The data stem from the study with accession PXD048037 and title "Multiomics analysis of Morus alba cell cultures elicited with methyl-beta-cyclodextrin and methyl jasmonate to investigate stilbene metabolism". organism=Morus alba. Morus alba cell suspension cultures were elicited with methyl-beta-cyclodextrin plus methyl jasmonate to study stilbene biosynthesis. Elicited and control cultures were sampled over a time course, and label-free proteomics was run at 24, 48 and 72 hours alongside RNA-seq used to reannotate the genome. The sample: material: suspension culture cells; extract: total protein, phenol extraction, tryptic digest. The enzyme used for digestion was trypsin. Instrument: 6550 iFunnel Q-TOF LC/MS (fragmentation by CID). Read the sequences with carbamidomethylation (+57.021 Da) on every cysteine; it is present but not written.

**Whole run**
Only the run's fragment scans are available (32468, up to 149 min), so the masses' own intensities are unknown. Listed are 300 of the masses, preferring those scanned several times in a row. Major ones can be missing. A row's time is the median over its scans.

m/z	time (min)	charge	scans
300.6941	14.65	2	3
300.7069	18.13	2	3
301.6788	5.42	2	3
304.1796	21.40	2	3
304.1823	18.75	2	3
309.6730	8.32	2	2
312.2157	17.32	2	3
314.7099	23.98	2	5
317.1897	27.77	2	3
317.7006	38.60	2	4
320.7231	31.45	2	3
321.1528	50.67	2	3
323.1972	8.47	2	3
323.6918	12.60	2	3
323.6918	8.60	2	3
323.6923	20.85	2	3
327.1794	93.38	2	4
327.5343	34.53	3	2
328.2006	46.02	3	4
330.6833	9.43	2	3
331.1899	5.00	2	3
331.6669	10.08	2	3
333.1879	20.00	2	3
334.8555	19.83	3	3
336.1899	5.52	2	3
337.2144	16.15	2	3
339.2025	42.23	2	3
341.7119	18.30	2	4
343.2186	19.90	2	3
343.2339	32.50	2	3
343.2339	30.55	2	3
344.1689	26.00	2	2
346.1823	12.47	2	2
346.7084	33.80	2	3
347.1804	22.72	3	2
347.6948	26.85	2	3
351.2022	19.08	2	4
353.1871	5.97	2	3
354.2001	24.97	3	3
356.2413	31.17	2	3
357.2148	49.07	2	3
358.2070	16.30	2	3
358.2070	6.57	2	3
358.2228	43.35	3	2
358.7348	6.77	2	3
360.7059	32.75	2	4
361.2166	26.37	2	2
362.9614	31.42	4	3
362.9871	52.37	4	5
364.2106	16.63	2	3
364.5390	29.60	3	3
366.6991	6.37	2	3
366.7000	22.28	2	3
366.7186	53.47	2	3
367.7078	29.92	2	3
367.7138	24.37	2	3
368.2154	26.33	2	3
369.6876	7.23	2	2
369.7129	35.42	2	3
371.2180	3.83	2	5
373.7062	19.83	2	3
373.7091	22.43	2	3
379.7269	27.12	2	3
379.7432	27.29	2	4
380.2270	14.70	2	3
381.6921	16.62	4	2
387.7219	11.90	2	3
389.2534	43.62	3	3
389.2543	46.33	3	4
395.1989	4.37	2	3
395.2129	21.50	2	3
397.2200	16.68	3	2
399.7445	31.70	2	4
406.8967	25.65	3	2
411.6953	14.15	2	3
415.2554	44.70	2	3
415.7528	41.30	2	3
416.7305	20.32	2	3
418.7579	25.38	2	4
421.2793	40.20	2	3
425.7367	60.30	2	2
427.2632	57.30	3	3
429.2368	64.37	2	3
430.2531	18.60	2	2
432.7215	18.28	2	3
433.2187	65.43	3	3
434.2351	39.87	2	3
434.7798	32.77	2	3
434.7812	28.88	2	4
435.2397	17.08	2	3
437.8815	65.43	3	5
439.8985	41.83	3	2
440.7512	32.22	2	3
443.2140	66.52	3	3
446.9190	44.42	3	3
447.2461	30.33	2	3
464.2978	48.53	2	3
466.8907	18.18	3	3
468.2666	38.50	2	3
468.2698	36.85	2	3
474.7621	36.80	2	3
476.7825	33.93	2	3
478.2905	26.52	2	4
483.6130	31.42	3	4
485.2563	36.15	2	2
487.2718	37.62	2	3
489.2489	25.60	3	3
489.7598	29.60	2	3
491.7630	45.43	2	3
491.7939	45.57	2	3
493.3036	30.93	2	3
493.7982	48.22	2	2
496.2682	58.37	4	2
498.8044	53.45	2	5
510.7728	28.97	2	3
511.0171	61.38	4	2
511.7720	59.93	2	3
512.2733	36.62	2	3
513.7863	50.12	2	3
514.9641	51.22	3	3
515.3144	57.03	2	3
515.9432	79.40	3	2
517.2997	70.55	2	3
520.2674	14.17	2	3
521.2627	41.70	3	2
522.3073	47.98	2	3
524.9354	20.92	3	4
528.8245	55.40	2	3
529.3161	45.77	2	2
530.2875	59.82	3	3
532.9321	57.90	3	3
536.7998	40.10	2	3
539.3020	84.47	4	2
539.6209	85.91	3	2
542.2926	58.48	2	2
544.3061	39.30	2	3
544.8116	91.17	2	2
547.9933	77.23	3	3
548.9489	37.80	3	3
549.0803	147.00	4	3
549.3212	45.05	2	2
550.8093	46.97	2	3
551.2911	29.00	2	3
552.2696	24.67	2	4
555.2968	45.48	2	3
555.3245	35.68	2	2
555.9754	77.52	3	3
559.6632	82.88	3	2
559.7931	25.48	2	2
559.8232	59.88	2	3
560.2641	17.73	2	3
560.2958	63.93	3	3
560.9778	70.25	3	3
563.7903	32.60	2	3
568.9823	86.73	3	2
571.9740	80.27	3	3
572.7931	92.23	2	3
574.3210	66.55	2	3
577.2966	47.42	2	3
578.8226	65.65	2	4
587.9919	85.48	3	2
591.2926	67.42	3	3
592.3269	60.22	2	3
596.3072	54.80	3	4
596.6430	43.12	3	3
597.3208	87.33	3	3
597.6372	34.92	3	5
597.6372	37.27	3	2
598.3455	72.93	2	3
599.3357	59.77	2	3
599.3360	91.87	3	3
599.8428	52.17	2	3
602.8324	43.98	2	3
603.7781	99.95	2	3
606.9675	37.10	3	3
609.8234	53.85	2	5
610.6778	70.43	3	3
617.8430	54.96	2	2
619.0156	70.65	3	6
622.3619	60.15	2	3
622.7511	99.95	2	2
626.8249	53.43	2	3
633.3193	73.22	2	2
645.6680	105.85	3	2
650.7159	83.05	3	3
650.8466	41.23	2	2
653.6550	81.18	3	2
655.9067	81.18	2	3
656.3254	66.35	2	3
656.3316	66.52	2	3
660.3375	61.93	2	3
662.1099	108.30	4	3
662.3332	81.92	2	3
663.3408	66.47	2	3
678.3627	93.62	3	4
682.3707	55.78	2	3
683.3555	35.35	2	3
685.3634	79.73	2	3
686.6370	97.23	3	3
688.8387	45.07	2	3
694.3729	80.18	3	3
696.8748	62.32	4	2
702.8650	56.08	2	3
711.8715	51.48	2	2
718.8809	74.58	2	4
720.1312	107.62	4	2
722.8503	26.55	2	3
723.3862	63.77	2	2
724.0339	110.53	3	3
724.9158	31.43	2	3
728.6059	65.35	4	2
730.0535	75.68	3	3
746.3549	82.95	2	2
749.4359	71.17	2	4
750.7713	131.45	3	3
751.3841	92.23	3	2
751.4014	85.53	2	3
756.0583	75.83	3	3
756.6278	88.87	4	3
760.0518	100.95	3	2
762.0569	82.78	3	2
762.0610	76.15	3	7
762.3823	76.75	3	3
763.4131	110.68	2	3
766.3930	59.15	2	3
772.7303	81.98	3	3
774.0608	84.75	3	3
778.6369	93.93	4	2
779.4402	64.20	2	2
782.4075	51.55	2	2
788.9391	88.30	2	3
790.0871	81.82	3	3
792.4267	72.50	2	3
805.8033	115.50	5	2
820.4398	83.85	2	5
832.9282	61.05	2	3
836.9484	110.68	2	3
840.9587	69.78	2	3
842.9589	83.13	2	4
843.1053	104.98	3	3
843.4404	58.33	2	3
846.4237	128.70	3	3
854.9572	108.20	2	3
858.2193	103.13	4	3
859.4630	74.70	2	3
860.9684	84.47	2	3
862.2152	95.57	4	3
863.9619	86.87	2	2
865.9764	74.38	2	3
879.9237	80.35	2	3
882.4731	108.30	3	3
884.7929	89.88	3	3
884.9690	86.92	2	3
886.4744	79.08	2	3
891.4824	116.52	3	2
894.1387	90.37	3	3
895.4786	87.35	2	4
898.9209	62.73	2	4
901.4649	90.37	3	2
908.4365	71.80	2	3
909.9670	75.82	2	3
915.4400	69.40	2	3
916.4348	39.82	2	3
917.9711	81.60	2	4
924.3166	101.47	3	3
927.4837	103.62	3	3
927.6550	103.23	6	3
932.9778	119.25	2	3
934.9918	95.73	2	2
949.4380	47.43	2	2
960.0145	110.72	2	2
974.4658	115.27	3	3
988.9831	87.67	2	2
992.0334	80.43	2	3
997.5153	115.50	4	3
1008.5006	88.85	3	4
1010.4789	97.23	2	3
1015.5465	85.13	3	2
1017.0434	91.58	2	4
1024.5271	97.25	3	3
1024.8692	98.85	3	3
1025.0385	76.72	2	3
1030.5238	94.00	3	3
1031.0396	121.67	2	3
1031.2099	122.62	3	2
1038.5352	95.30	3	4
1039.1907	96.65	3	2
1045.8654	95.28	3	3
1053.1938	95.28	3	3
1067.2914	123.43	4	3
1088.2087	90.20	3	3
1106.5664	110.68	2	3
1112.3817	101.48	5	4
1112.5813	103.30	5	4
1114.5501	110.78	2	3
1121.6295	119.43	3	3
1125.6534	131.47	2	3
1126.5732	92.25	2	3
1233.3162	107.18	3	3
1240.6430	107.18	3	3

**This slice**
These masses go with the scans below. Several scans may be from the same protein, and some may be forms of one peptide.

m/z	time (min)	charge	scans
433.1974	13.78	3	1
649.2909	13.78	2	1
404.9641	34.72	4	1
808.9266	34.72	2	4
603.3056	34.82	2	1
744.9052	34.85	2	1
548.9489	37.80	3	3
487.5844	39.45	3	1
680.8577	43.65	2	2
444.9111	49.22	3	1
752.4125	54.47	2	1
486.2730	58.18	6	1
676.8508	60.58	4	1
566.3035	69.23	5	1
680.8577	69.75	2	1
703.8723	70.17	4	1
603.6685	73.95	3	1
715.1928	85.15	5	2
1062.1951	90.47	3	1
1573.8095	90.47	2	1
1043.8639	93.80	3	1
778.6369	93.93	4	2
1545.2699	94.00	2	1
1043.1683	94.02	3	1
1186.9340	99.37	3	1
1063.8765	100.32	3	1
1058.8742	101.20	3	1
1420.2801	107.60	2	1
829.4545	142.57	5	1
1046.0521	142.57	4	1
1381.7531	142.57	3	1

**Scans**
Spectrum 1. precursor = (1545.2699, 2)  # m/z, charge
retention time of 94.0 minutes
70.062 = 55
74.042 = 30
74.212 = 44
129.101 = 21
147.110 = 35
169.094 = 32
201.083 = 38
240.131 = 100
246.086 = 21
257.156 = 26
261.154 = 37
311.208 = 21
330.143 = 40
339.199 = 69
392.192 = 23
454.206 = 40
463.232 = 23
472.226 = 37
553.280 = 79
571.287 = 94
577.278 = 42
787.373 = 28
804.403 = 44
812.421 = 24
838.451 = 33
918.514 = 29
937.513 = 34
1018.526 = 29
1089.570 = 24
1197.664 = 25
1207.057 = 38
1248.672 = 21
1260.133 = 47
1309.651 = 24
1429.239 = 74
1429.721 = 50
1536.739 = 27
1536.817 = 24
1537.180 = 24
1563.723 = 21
Sequence: TMPAAVPAVVFLSGGQSEEEATLNLNAMNK - confident, 99%
Annotated peaks: int. PAA 240.13, b6 571.29, b6-H2O 553.28, y28²⁺ 1429.24, int. PAAV 339.20, imm P 70.06, y24²⁺ 1260.13, y7 804.40, y5 577.28, b5-H2O 454.21, b3 330.14, y2 261.15, b5 472.23, b10 937.51, b9 838.45, y9 1018.53, y7-NH3 787.37, precursor-NH3²⁺ 1536.74, b12 1197.66, y10 1089.57, y25²⁺ 1309.65, y4 463.23, y3 392.19, y1-H2O 129.10, y14 1563.72

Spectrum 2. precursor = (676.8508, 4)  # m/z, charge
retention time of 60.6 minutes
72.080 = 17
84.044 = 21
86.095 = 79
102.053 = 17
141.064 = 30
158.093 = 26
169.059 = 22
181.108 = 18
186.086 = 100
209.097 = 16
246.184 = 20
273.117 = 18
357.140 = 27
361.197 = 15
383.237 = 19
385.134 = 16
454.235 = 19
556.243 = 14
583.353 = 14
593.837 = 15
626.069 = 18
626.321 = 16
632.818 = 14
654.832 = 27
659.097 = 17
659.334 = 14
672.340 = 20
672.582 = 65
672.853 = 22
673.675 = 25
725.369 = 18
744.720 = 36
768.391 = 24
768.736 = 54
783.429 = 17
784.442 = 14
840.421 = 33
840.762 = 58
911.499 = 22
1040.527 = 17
Sequence: ANSEATLGTYKGNATLAEGAAESLHVK via the M+1 peak - probable, 85%
Annotated peaks: b2 186.09, imm L/I 86.10, y13-NH3²⁺ 654.83, a2 158.09, y9 911.50, b2-NH3 169.06, imm E-H2O 84.04, precursor-NH3⁴⁺ 672.34, y2 246.18, y3 383.24, b3 273.12, y7 783.43, imm V 72.08, imm E 102.05, y10 1040.53, b4-NH3 385.13, b6-H2O 556.24, y5 583.35

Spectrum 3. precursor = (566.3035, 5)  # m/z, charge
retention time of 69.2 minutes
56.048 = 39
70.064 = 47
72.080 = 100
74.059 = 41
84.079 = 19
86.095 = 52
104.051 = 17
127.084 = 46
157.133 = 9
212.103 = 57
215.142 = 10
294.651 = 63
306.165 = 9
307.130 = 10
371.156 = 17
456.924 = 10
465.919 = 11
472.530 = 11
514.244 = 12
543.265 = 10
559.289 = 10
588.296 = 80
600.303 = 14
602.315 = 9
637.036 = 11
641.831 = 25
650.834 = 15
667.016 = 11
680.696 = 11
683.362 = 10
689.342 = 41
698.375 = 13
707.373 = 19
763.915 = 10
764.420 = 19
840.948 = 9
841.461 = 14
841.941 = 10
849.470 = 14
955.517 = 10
Sequence: ALNDHHVLLEGTLLK[+43.0058]PNMVTPGSEAK - possible, 40%
Annotated peaks: imm V 72.08, y6 588.30, y6²⁺ 294.65, int. PN 212.10, imm L/I 86.10, imm P 70.06, y1²⁺ 74.06, y7 689.34, b12-H2O²⁺ 641.83, b13²⁺ 707.37, imm K-NH3 84.08, int. PGSE 371.16, imm M 104.05, b12²⁺ 650.83, b15²⁺ 849.47, b11²⁺ 600.30, b13-H2O²⁺ 698.38, int. K[+43.0058]PNM 514.24, b18³⁺ 680.70, b14²⁺ 763.92, a2 157.13, b15-NH3²⁺ 840.95

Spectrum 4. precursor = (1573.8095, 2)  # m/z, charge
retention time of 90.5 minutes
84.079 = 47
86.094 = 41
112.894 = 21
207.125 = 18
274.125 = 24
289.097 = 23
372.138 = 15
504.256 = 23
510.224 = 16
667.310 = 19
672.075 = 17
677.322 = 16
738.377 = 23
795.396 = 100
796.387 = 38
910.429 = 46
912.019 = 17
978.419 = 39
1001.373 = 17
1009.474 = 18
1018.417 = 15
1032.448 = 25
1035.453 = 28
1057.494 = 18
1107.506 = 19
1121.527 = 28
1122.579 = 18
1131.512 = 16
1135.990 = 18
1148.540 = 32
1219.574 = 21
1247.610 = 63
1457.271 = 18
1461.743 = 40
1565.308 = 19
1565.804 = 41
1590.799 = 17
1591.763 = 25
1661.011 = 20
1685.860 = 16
Sequence: YAVICQENGLVPIVEPEILVDGPHDIEK - probable, 90%
Annotated peaks: y7 795.40, b11 1247.61, y8 910.43, precursor-NH3²⁺+i 1565.80, imm L/I 86.09, y13 1461.74, b8 978.42, b10 1148.54, b9 1035.45, y6 738.38, int. CQ 289.10, precursor-NH3²⁺ 1565.31, y10 1122.58, y14 1590.80, b10-NH3 1131.51, b15 1685.86, b9-NH3 1018.42

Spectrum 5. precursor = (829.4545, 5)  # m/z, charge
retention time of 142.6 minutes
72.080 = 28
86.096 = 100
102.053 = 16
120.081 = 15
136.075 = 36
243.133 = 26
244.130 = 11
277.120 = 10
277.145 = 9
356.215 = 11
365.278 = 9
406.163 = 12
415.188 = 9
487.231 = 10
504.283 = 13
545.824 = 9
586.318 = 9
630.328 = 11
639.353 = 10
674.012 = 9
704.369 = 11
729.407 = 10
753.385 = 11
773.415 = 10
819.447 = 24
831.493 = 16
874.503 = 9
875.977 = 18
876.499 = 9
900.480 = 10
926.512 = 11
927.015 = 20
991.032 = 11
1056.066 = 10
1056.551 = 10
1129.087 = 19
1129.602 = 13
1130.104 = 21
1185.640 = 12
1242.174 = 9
Sequence: ELLFTAPGALQYLSGVILFEETLYQSTAAGKPFVEVLK - probable, 90%
Annotated peaks: imm L/I 86.10, imm Y 136.08, imm V 72.08, b2 243.13, y15²⁺ 819.45, y17²⁺+i 927.02, y20²⁺ 1129.09, y7 831.49, a1 102.05, imm F 120.08, y21²⁺ 1185.64, y18²⁺ 991.03, b3 356.22, y17²⁺ 926.51, int. SGV 244.13, int. FE 277.12, y14-NH3²⁺ 729.41, b9 900.48, b5-H2O 586.32, y22²⁺ 1242.17

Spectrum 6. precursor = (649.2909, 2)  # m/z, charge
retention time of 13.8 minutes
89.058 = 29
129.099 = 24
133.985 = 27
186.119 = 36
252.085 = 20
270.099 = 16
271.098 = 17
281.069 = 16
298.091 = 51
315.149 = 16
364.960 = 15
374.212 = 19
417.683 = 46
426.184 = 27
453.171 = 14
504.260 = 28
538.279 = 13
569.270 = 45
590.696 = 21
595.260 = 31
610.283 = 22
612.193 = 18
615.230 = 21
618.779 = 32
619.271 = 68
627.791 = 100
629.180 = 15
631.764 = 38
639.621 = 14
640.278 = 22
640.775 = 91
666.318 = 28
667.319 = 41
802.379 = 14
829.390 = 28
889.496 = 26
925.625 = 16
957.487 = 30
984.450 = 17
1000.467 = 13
Sequence: CHK[+43.0058]YYEAGAR - probable, 85%
Annotated peaks: precursor-NH3²⁺ 640.78, b2 298.09, y9²⁺ 569.27, y6 666.32, y7 829.39, precursor-H2O²⁺ 640.28, b4-NH3 615.23, y4 374.21, a2 270.10, y8 1000.47

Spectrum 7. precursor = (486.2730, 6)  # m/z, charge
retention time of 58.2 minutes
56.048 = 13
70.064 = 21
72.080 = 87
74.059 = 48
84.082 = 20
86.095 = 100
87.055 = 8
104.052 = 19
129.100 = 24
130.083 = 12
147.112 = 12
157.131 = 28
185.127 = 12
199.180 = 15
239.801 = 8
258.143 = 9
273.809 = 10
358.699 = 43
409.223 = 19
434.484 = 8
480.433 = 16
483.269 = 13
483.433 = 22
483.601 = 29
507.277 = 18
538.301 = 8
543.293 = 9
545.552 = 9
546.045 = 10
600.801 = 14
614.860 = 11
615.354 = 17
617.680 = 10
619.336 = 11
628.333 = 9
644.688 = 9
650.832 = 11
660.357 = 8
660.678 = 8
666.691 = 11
Sequence: ALNDHHVLLEGTLLKPNMVTPGSEAKK - probable, 90%
Annotated peaks: imm L/I 86.10, imm V 72.08, y1²⁺ 74.06, y7²⁺ 358.70, precursor-NH3⁶⁺+i 483.60, a2 157.13, y1-H2O 129.10, precursor-NH3⁶⁺ 483.43, imm P 70.06, y8²⁺ 409.22, imm M 104.05, b9²⁺ 507.28, precursor-H2O⁶⁺ 483.27, y1 147.11, b2 185.13, y6 619.34, b12²⁺ 650.83, imm N 87.06, y15³⁺ 538.30

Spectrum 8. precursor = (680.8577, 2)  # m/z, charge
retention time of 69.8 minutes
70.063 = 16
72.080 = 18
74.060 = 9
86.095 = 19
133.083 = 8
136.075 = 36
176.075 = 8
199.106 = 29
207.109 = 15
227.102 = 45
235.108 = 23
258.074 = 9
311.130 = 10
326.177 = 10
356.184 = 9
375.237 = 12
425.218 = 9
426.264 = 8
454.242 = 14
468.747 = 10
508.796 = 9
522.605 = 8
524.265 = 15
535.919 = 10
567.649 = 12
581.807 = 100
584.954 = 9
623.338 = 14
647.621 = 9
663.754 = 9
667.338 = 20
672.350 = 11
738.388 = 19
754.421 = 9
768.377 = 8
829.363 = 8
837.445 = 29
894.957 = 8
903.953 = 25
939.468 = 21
Sequence: [+27.9949]-VAPEVVAEYTVR - possible, 40%
Annotated peaks: y10²⁺ 581.81, int. PE 227.10, imm Y 136.08, b2 199.11, y7 837.45, y5 667.34, y6 738.39, imm V 72.08, imm P 70.06, b5 524.27, b6 623.34, y3 375.24, precursor-NH3²⁺ 672.35, imm T 74.06

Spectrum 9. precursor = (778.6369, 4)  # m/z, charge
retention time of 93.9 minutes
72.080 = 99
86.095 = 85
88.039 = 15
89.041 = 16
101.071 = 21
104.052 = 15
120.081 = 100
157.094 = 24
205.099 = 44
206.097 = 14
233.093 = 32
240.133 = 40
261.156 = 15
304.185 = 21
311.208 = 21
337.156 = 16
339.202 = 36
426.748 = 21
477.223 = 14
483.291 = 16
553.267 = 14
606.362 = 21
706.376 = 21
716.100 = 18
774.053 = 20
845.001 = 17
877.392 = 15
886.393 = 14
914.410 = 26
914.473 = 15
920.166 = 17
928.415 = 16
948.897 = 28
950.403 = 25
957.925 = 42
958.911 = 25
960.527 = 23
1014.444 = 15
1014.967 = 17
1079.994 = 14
Sequence: no confident match

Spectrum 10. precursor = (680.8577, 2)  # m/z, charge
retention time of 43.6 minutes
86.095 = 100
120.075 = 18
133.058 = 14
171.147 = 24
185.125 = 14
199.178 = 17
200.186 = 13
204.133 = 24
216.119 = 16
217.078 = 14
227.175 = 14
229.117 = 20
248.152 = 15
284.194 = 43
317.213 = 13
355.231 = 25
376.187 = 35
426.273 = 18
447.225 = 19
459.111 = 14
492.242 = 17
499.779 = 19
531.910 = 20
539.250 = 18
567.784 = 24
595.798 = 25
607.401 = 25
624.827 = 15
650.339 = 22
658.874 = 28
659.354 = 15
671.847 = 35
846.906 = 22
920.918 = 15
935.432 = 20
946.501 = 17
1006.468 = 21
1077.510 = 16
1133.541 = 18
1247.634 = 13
Sequence: GILAADES[+27.9949]TGTIGK - unlikely, 20%; else GILAADEST[+27.9949]GTIGK - unlikely, 10%; else GILAADESTGT[+27.9949]IGK - unlikely, 10%
Annotated peaks for the leading candidate: imm L/I 86.10, b3 284.19, precursor-H2O²⁺ 671.85, y12²⁺ 595.80, b4 355.23, y2 204.13, y10 1006.47, y9 935.43, y11²⁺ 539.25, b5 426.27, int. IL-CO 199.18, y11 1077.51, int. IL 227.18, y3 317.21

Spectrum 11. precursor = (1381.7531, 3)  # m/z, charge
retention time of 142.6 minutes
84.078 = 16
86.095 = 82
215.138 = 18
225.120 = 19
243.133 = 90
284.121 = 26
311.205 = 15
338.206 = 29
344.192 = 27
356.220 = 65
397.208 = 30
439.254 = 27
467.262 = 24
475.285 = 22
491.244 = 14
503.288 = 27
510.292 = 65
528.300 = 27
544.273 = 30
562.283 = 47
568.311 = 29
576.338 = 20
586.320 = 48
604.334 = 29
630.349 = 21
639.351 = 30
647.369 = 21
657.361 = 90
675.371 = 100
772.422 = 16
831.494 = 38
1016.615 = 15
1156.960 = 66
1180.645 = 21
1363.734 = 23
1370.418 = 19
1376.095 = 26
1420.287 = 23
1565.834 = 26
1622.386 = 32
The same neutral mass as scan 5, in a different charge state and at about the same time. Shared peaks include scan 5's b2, b3 and y7.
Sequence: ELLFTAPGALQYLSGVILFEETLYQSTAAGKPFVEVLK - probable, 90%
Annotated peaks: b6 675.37, b2 243.13, b6-H2O 657.36, imm L/I 86.10, b3 356.22, b5-H2O 586.32, y7 831.49, y29²⁺ 1622.39, b3-H2O 338.21, b5 604.33, b4 503.29, y28²⁺ 1565.83, precursor-NH3³⁺ 1376.10, int. PGALQ 467.26, y26²⁺ 1420.29, y25²⁺ 1363.73, a5 576.34, b2-H2O 225.12, a2 215.14, b7 772.42, y9 1016.62

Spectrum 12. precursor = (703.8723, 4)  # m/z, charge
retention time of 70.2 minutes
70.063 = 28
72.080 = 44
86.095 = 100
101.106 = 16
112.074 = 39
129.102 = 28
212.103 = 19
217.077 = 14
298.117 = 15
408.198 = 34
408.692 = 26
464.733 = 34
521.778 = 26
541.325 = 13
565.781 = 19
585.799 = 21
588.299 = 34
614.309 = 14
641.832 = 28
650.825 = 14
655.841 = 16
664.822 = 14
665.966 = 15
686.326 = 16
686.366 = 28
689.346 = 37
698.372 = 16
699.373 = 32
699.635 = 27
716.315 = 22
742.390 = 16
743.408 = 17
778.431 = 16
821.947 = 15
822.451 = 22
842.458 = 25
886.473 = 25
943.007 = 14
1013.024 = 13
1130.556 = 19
Sequence: [+27.9949]-ALNDHHVLLEGTLLKPNMVTPGSEAK - unlikely, 30%
Annotated peaks: imm L/I 86.10, imm V 72.08, y7 689.35, b8²⁺ 464.73, y6 588.30, b7²⁺ 408.20, precursor-H2O⁴⁺ 699.37, y13²⁺ 686.37, y1-H2O 129.10, imm P 70.06, y17²⁺ 886.47, b6 716.32, y16²⁺+i 822.45, b10²⁺ 585.80, int. PN 212.10, y11²⁺ 565.78, y11 1130.56, b12-H2O²⁺ 655.84, imm K 101.11, b20³⁺ 742.39, y16²⁺ 821.95, y18²⁺ 943.01, b11²⁺ 614.31, b12²⁺ 664.82, b18²⁺ 1013.02

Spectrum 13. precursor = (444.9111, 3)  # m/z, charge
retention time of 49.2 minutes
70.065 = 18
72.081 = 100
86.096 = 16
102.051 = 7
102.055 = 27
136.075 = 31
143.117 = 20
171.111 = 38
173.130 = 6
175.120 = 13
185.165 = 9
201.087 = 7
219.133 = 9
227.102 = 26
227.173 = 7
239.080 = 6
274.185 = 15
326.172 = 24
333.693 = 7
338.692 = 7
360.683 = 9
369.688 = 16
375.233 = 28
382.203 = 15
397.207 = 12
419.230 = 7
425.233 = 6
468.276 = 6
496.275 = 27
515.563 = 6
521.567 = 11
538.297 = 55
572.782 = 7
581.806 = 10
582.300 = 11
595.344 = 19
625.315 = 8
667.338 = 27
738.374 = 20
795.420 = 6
Sequence: VAPEVVAEYTVR - confident, 99%
Annotated peaks: imm V 72.08, y4 538.30, b2 171.11, imm Y 136.08, y3 375.23, b5 496.28, y5 667.34, imm E 102.06, int. PE 227.10, int. PEV 326.17, y6 738.37, a2 143.12, b6 595.34, imm P 70.07, y6²⁺ 369.69, y2 274.19, y1 175.12, b4 397.21, y10²⁺ 581.81, y6-H2O²⁺ 360.68, int. PEVVAE 625.32, y7²⁺ 419.23, int. AE 201.09, a5 468.28, b8 795.42

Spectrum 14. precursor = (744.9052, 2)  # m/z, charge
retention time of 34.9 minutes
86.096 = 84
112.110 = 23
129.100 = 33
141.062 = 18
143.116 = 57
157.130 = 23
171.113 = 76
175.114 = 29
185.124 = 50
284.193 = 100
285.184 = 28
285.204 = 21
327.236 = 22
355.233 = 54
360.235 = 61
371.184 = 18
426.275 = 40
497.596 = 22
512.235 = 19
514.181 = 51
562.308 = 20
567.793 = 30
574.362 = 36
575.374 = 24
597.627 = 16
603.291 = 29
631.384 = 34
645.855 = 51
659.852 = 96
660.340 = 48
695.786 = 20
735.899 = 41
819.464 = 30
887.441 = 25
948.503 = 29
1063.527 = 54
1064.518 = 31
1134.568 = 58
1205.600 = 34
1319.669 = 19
Sequence: GILAADESTGTIGKR - confident, 99%
Annotated peaks: b3 284.19, y13²⁺ 659.85, imm L/I 86.10, b2 171.11, y3 360.24, y11 1134.57, a2 143.12, b4 355.23, y10 1063.53, precursor-H2O²⁺ 735.90, b5 426.28, y5 574.36, y12 1205.60, y6 631.38, y11²⁺ 567.79, y8 819.46, y9 948.50, a4 327.24, y2-H2O 285.20

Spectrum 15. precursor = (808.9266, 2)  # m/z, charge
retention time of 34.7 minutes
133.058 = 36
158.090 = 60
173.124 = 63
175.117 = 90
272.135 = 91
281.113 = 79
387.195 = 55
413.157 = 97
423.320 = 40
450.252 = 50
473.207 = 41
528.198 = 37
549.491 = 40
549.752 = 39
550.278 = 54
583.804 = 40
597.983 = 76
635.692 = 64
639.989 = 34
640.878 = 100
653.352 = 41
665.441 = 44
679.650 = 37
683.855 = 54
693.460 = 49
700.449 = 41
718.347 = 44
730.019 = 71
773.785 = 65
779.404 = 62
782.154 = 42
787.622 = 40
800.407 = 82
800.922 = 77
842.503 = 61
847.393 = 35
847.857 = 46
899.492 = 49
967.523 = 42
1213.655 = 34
Sequence: RLSSINVENVESNR - possible, 60%
Annotated peaks: y2-NH3 272.14, y1 175.12, precursor-NH3²⁺ 800.41, y1-NH3 158.09, b8²⁺ 450.25, b8 899.49, y6 718.35, y7 847.39

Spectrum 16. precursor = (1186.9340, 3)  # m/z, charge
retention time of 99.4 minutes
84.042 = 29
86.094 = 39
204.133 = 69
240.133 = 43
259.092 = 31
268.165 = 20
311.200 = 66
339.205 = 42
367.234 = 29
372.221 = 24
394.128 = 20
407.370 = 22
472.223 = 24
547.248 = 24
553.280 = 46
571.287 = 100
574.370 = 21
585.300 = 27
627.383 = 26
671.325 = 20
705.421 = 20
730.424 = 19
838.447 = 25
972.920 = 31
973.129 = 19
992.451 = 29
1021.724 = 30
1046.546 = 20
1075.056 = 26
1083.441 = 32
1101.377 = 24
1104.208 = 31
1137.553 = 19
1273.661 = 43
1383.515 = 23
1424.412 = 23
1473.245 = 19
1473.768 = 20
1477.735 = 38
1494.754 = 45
Sequence: no confident match

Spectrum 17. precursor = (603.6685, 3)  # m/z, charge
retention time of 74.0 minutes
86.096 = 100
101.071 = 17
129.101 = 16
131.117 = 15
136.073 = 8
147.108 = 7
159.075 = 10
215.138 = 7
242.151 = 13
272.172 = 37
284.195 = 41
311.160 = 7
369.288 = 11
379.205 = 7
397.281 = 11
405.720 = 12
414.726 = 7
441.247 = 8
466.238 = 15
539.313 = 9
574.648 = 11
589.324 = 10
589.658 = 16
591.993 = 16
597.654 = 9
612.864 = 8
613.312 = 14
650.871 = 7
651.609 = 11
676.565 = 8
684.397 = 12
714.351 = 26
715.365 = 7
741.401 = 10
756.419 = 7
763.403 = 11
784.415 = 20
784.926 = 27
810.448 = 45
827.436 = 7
Sequence: LQGK[+43.0058]KPWTLTFSFGR - possible, 50%; else LQGKK[+43.0058]PWTLTFSFGR - unlikely, 30%
Annotated peaks for the leading candidate: imm L/I 86.10, y6 714.35, y13²⁺ 784.42, imm Q 101.07, y4 466.24, y5 613.31, b2 242.15, precursor-H2O³⁺ 597.65, b9-H2O²⁺ 539.31, b7²⁺ 441.25, y7 827.44, y3 379.21

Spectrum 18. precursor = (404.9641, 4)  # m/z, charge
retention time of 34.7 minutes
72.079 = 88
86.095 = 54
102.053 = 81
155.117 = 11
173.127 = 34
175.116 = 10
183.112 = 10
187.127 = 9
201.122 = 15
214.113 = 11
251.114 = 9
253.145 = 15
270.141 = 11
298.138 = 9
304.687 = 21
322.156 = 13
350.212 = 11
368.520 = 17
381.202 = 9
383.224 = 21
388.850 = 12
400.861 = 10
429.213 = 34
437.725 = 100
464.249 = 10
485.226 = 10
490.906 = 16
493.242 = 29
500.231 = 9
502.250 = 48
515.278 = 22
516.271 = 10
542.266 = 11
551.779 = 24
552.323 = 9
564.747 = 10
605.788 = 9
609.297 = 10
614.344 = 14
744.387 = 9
Sequence: LSSINVENVESNRR - probable, 90%
Annotated peaks: y7²⁺ 437.73, imm V 72.08, imm E 102.05, imm L/I 86.10, y8²⁺ 502.25, y7-NH3²⁺ 429.21, a2 173.13, y8-H2O²⁺ 493.24, y9²⁺ 551.78, b5 515.28, b4-H2O 383.22, b2 201.12, b6 614.34, b3-H2O 270.14, b2-H2O 183.11, y1 175.12

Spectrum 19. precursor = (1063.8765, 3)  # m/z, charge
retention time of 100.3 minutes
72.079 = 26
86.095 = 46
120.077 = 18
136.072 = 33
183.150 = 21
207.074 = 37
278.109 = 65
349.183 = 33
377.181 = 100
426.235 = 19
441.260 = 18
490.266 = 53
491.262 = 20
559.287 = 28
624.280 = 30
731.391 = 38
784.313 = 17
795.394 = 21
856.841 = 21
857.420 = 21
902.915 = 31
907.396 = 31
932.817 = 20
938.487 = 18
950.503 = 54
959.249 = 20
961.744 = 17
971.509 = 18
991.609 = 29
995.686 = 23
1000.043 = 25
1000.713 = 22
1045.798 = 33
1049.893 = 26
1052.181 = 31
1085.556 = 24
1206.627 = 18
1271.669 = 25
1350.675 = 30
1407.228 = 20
Sequence: [+43.0058]-YAVICQENGLVPIVEPEILVDGPHDIEK - possible, 40%
Annotated peaks: b3 377.18, b2 278.11, y17²⁺ 950.50, b4 490.27, imm L/I 86.10, y13²⁺ 731.39, b1 207.07, a3 349.18, b7 907.40, y24²⁺ 1350.68, imm V 72.08, y18²⁺ 1000.04, y7 795.39, y25²⁺ 1407.23, y26³⁺ 971.51, y25³⁺ 938.49, y22²⁺ 1206.63

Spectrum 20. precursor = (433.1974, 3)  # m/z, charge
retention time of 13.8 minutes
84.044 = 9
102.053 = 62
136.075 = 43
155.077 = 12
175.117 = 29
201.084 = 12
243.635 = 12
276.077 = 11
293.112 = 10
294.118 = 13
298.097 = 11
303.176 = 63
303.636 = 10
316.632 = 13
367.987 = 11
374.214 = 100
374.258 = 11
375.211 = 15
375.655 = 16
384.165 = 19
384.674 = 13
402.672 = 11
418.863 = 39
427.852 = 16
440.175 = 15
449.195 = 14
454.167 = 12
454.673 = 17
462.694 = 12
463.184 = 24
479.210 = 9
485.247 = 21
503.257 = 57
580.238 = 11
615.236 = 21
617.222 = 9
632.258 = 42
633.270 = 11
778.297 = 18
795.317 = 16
Sequence: CHK[+43.0058]YYEAGAR - probable, 90%
Annotated peaks: y4 374.21, y3 303.18, imm E 102.05, y5 503.26, imm Y 136.08, b4 632.26, y1 175.12, y5-H2O 485.25, b4-NH3 615.24, b5-NH3 778.30, b5 795.32, b4²⁺ 316.63, b6-NH3²⁺ 454.17, b6²⁺ 462.69, b2 298.10, int. YE 293.11, imm E-H2O 84.04

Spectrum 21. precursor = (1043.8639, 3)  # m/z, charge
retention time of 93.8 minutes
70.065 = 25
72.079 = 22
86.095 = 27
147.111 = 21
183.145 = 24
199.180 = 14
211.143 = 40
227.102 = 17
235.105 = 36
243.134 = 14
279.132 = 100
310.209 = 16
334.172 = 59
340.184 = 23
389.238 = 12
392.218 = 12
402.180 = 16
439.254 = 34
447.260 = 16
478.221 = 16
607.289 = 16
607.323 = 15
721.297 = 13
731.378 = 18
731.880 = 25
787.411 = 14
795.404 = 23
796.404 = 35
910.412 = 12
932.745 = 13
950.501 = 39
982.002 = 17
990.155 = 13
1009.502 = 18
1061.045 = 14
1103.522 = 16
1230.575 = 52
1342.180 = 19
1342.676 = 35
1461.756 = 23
Sequence: YAVICQ[-17.0265]ENGLVPIVEPEILVDGPHDIEK - unlikely, 20%; else YAVICQEN[-17.0265]GLVPIVEPEILVDGPHDIEK - unlikely, 20%
Annotated peaks for the leading candidate: b3 334.17, b11 1230.58, int. PI 211.14, y17²⁺ 950.50, b2 235.11, y24²⁺+i 1342.68, int. PIVE 439.25, imm L/I 86.10, imm P 70.07, y13²⁺+i 731.88, y7 795.40, y13 1461.76, int. PEI 340.18, imm V 72.08, y1 147.11, y24²⁺ 1342.18, y13²⁺ 731.38, y9 1009.50, int. EP 227.10, b4 447.26, int. LVP 310.21, b5 607.29, int. EI 243.13, y8 910.41, y3 389.24

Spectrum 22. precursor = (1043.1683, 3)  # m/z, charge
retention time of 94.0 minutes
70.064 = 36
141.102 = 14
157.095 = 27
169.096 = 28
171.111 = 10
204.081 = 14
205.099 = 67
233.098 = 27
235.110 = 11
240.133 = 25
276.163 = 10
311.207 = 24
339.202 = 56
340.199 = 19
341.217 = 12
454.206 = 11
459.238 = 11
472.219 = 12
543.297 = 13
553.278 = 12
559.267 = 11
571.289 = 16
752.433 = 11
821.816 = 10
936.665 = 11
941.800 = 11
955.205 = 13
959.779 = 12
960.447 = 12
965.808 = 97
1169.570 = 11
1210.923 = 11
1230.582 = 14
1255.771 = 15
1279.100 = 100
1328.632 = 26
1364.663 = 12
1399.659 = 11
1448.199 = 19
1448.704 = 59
Sequence: TMPAAVPAVVFLSGGQSEEEATLNLNAMNK + a potassium ion in place of a proton (+37.956 Da) (site open) - possible, 40%
Annotated peaks: y24²⁺ 1279.10, a2 205.10, y28²⁺+i 1448.70, int. PAAV 339.20, imm P 70.06, b2 233.10, y25²⁺ 1328.63, int. PAA 240.13, y28²⁺ 1448.20, b6 571.29, y23²⁺ 1230.58, a6 543.30, b5 472.22, int. LNL 341.22, b6-H2O 553.28, y27²⁺ 1399.66, b5-H2O 454.21

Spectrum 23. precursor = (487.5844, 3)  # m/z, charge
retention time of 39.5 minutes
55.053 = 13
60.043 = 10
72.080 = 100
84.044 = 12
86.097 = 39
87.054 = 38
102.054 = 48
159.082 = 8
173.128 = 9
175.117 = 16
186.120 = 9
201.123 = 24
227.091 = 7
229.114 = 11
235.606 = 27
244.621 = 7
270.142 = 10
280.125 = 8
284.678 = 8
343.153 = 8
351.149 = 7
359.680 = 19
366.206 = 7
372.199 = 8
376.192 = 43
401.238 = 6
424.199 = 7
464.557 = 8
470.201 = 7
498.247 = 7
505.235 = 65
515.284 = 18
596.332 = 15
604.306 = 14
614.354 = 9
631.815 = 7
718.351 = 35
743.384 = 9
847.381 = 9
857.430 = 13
Relative to scan 18, the neutral mass is about 156.10 Da lighter. Recurring here: scan 18's b2, b5, b6 and y1. Shifted by that mass, divided by the ion's charge: scan 18's y7²⁺ to 359.68 (y6²⁺ here), y8²⁺ to 424.20 (y7²⁺ here).
Sequence: LSSINVENVESNR - confident, 99%
Annotated peaks: imm V 72.08, y4 505.24, imm E 102.05, y3 376.19, imm L/I 86.10, imm N 87.05, y6 718.35, b2 201.12, y6²⁺ 359.68, b5 515.28, y1 175.12, b6-H2O 596.33, y5 604.31, b8 857.43, imm E-H2O 84.04, b3-H2O 270.14, y7 847.38, b6 614.35, a2 173.13, b7 743.38, y7²⁺ 424.20, b5-NH3 498.25, b4 401.24

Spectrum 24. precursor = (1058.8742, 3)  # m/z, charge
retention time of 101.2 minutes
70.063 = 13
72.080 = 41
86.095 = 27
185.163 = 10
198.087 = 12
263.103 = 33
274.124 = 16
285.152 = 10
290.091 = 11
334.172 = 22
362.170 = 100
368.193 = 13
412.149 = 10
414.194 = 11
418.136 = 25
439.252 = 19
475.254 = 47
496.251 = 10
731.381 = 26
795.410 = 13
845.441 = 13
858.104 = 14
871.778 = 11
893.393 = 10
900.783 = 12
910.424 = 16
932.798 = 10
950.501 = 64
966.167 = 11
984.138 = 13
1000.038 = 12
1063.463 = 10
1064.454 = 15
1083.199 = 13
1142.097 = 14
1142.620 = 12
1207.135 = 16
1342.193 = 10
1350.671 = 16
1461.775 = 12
Sequence: [+27.9949]-YAVICQENGLVPIVEPEILVDGPHDIEK - possible, 40%
Annotated peaks: b3 362.17, y17²⁺ 950.50, b4 475.25, imm V 72.08, b2 263.10, imm L/I 86.10, y13²⁺ 731.38, int. CQE 418.14, a3 334.17, int. PIVE 439.25, int. IC 274.12, y8 910.42, y24²⁺ 1350.67, y21²⁺ 1142.10, imm P 70.06, y7 795.41, y15²⁺ 845.44, y13 1461.78, y18²⁺ 1000.04, int. ENGL 414.19, y8-NH3 893.39, b9 1063.46, int. NGL 285.15, y24-NH3²⁺ 1342.19, y9-H2O²⁺ 496.25

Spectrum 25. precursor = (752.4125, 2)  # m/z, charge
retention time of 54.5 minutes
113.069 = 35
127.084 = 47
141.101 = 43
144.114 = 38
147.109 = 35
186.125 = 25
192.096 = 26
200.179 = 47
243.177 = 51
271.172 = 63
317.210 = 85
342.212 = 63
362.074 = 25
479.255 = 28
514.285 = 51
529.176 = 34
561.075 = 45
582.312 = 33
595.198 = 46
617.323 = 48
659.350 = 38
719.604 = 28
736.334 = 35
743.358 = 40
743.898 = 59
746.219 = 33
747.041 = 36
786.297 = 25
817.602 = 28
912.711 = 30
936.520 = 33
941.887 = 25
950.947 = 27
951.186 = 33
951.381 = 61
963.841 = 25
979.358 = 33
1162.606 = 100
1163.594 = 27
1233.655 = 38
Sequence: no peptide assigned

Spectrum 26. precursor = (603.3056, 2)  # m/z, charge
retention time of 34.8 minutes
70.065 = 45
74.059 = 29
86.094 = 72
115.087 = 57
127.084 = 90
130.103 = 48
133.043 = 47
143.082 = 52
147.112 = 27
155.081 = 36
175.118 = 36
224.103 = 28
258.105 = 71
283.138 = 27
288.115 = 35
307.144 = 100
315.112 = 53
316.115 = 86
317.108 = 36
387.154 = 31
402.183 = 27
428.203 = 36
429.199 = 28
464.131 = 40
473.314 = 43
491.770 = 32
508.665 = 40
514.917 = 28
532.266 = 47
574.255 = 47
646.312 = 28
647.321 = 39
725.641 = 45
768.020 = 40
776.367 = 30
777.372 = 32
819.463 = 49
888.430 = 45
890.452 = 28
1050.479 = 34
Sequence: AADESTGTIGKR - possible, 45%
Annotated peaks: imm L/I 86.09, b3 258.11, a2 115.09, b2 143.08, y8 819.46, y10²⁺ 532.27, y4 473.31, y1 175.12, b4 387.15, imm T 74.06

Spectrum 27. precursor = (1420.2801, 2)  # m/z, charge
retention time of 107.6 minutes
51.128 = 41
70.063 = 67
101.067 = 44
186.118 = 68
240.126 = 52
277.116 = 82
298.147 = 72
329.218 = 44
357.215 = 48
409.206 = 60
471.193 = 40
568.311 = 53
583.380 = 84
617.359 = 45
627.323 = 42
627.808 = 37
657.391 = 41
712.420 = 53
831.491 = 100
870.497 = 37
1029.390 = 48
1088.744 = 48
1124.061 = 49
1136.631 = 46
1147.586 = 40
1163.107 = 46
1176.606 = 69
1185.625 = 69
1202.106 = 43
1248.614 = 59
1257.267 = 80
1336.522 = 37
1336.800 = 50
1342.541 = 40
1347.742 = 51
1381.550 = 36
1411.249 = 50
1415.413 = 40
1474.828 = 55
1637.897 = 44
Sequence: LSGVILFEETLYQSTAAGKPFVEVLK - probable, 85%
Annotated peaks: y7 831.49, b6 583.38, b22²⁺ 1176.61, y21²⁺ 1185.63, imm P 70.06, y14 1474.83, b12-H2O 1347.74, precursor-H2O²⁺ 1411.25, b4 357.22, a4 329.22, y15 1637.90

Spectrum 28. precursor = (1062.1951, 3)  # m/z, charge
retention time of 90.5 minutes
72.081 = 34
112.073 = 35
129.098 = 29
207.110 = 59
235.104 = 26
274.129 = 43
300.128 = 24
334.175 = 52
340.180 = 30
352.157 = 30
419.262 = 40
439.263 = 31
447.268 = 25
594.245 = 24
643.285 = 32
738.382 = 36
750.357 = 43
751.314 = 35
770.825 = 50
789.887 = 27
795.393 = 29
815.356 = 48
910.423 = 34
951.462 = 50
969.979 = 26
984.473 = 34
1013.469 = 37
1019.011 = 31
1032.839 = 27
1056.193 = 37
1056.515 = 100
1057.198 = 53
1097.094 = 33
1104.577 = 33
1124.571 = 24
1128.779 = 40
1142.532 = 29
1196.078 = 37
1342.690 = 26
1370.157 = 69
Sequence: YAVICQENGLVPIVEPEILVDGPHDIEK plus a potassium ion in place of a proton (+37.956 Da), site not determined - possible, 40%
Annotated peaks: precursor-NH3³⁺ 1056.52, a2 207.11, b3 334.18, a4 419.26, precursor-H2O³⁺ 1056.19, y6 738.38, y8 910.42, imm V 72.08, y10-H2O 1104.58, y18²⁺ 1019.01, y7 795.39, b2 235.10, b4 447.27

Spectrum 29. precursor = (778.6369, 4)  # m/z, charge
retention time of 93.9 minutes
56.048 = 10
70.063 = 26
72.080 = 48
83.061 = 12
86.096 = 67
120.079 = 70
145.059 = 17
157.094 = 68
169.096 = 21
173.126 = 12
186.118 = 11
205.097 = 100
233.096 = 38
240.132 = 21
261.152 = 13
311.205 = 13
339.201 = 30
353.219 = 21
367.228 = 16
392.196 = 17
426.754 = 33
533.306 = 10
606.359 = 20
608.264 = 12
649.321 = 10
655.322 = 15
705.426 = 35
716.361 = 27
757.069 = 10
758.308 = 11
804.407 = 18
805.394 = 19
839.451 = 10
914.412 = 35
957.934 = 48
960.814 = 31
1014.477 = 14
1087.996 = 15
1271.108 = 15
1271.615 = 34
Sequence: TMPAAVPAVVFLSGGQSEEEATLNLNAMNK, carrying a sodium ion in place of a proton (+21.982 Da) at an undetermined site - possible, 40%
Annotated peaks: a2 205.10, imm F 120.08, imm L/I 86.10, imm V 72.08, y18²⁺ 957.93, b2 233.10, y17²⁺ 914.41, y24²⁺+i 1271.62, int. PAAV 339.20, imm P 70.06, int. PA 169.10, y7 804.41, int. SG 145.06, y3 392.20, y20²⁺ 1088.00, y24²⁺ 1271.11, y19²⁺ 1014.48, y2 261.15

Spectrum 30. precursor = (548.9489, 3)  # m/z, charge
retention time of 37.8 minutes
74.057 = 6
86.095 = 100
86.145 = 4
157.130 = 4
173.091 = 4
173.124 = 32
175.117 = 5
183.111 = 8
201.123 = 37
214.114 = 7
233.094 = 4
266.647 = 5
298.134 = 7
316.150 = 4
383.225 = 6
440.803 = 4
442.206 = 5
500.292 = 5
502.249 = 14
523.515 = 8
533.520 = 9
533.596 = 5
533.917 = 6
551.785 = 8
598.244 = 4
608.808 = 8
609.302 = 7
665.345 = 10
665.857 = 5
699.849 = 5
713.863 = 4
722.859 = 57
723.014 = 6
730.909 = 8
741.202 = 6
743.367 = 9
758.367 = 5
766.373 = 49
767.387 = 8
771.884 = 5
Relative to scan 18, this peptide measures about 28.00 Da heavier. Recurring here: scan 18's b2, y1, y8²⁺ and y9²⁺.
Sequence: LSS[+27.9949]INVENVESNRR - probable, 90%
Annotated peaks: imm L/I 86.10, y12²⁺ 722.86, y13²⁺ 766.37, b2 201.12, y8²⁺ 502.25, y11²⁺ 665.35, b2-H2O 183.11, y10²⁺ 608.81, y9²⁺ 551.79, b3-H2O 298.13, y1 175.12, y4²⁺ 266.65, b3 316.15, y12-H2O²⁺ 713.86

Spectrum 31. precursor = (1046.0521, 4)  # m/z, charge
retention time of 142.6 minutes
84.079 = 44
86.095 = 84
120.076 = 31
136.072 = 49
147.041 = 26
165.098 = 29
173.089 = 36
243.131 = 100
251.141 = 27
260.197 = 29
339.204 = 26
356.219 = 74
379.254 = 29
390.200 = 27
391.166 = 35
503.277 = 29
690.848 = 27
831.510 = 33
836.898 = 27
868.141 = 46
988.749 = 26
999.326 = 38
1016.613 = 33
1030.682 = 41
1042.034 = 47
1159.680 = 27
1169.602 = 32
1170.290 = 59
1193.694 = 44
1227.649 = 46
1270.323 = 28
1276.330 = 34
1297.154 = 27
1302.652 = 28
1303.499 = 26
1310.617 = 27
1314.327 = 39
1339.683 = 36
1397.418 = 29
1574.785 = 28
Sequence: ELLFTAPGALQYLSGVILFEETLYQSTAAGKPFVEVLK with a calcium ion in place of two protons (+37.947 Da); the site is not settled - possible, 40%
Annotated peaks: b2 243.13, imm L/I 86.10, b3 356.22, y9 1016.61, y7 831.51, y32³⁺ 1169.60, y2 260.20, b4 503.28, int. PGAL 339.20

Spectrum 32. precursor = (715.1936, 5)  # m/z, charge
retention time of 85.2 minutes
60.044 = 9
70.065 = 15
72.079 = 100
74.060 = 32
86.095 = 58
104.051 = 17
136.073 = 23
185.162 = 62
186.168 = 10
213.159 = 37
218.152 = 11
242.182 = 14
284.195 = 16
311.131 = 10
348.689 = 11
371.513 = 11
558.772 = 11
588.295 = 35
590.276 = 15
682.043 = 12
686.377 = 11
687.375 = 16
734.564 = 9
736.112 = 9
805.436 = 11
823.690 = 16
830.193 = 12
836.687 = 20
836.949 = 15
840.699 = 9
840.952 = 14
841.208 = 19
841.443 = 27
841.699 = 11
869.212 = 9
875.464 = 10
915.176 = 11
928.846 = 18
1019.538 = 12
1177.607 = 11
Sequence: VLAAVYK[+43.0058]ALNDHHVLLEGTLLKPNMVTPGSEAK - unlikely, 25%; else VLAAVYKALNDHHVLLEGTLLK[+43.0058]PNMVTPGSEAK - unlikely, 5%
Annotated peaks for the leading candidate: imm V 72.08, a2 185.16, imm L/I 86.10, b2 213.16, y6 588.30, y1²⁺ 74.06, imm Y 136.07, b25³⁺ 928.85, imm M 104.05, b3 284.20, imm P 70.07, y22-NH3²⁺ 1177.61, y13²⁺ 686.38, y2 218.15, imm S 60.04

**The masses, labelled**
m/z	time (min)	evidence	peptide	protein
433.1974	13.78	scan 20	CHK[+43.0058]YYEAGAR	Fructose-bisphosphate aldolase (W9R450)
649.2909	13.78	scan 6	CHK[+43.0058]YYEAGAR	Fructose-bisphosphate aldolase (W9R450)
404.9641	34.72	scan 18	LSSINVENVESNRR	Fructose-bisphosphate aldolase (W9R450)
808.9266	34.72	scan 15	RLSSINVENVESNR (uncertain)	Fructose-bisphosphate aldolase (W9R450), if the peptide is right
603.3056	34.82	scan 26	AADESTGTIGKR (only a guess)	Fructose-bisphosphate aldolase (W9R450), if the peptide is right
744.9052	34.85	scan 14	GILAADESTGTIGKR	Fructose-bisphosphate aldolase (W9R450)
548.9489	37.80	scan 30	LSS[+27.9949]INVENVESNRR	Fructose-bisphosphate aldolase (W9R450)
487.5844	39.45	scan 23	LSSINVENVESNR	Fructose-bisphosphate aldolase (W9R450)
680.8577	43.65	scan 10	GILAADES[+27.9949]TGTIGK (only a guess)	Fructose-bisphosphate aldolase (W9R450), if the peptide is right
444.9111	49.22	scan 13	VAPEVVAEYTVR	a variant or close relative of Fructose-bisphosphate aldolase (W9R450)
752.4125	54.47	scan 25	not assigned	-
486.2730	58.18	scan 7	ALNDHHVLLEGTLLKPNMVTPGSEAKK	Fructose-bisphosphate aldolase (W9R450)
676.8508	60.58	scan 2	ANSEATLGTYKGNATLAEGAAESLHVK via the M+1 peak	a variant or close relative of Fructose-bisphosphate aldolase (W9R450)
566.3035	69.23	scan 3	ALNDHHVLLEGTLLK[+43.0058]PNMVTPGSEAK (only a guess)	Fructose-bisphosphate aldolase (W9R450), if the peptide is right
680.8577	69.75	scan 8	[+27.9949]-VAPEVVAEYTVR (only a guess)	a variant or close relative of Fructose-bisphosphate aldolase (W9R450), if the peptide is right
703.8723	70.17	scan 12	[+27.9949]-ALNDHHVLLEGTLLKPNMVTPGSEAK (only a guess)	Fructose-bisphosphate aldolase (W9R450), if the peptide is right
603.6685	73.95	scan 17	LQGK[+43.0058]KPWTLTFSFGR (only a guess)	a variant or close relative of Fructose-bisphosphate aldolase (W9R450), if the peptide is right
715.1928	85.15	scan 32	VLAAVYK[+43.0058]ALNDHHVLLEGTLLKPNMVTPGSEAK (only a guess)	Fructose-bisphosphate aldolase (W9R450), if the peptide is right
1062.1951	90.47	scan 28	YAVICQENGLVPIVEPEILVDGPHDIEK + a potassium ion in place of a proton (+37.956 Da) (site open) (only a guess)	Fructose-bisphosphate aldolase (W9R450), if the peptide is right
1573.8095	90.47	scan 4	YAVICQENGLVPIVEPEILVDGPHDIEK	Fructose-bisphosphate aldolase (W9R450)
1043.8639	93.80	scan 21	YAVICQ[-17.0265]ENGLVPIVEPEILVDGPHDIEK (only a guess)	Fructose-bisphosphate aldolase (W9R450), if the peptide is right
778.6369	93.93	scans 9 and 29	TMPAAVPAVVFLSGGQSEEEATLNLNAMNK and a sodium ion in place of a proton (+21.982 Da), position not fixed by the fragments (only a guess)	a variant or close relative of Fructose-bisphosphate aldolase (W9R450), if the peptide is right
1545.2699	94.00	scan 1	TMPAAVPAVVFLSGGQSEEEATLNLNAMNK	a variant or close relative of Fructose-bisphosphate aldolase (W9R450)
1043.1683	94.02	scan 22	TMPAAVPAVVFLSGGQSEEEATLNLNAMNK plus a potassium ion in place of a proton (+37.956 Da), site not determined (only a guess)	a variant or close relative of Fructose-bisphosphate aldolase (W9R450), if the peptide is right
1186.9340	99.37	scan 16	not assigned	-
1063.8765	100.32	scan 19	[+43.0058]-YAVICQENGLVPIVEPEILVDGPHDIEK (only a guess)	Fructose-bisphosphate aldolase (W9R450), if the peptide is right
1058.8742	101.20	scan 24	[+27.9949]-YAVICQENGLVPIVEPEILVDGPHDIEK (only a guess)	Fructose-bisphosphate aldolase (W9R450), if the peptide is right
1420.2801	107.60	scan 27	LSGVILFEETLYQSTAAGKPFVEVLK	Fructose-bisphosphate aldolase (W9R450)
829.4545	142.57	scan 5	ELLFTAPGALQYLSGVILFEETLYQSTAAGKPFVEVLK	a variant or close relative of Fructose-bisphosphate aldolase (W9R450)
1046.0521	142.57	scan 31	ELLFTAPGALQYLSGVILFEETLYQSTAAGKPFVEVLK + a calcium ion in place of two protons (+37.947 Da) (site open) (only a guess)	a variant or close relative of Fructose-bisphosphate aldolase (W9R450), if the peptide is right
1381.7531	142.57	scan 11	ELLFTAPGALQYLSGVILFEETLYQSTAAGKPFVEVLK	a variant or close relative of Fructose-bisphosphate aldolase (W9R450)

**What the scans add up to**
- Scans 1, 2, 4, 5, 6, 7, 11, 13, 14, 18, 20, 23, 27 and 30: 11 peptides of Fructose-bisphosphate aldolase (L484_013807, W9R450, Morus notabilis) or of its close relatives. Scans 3, 8, 10, 12, 15, 17, 19, 21, 22, 24, 26, 28, 29, 31 and 32 may belong here too.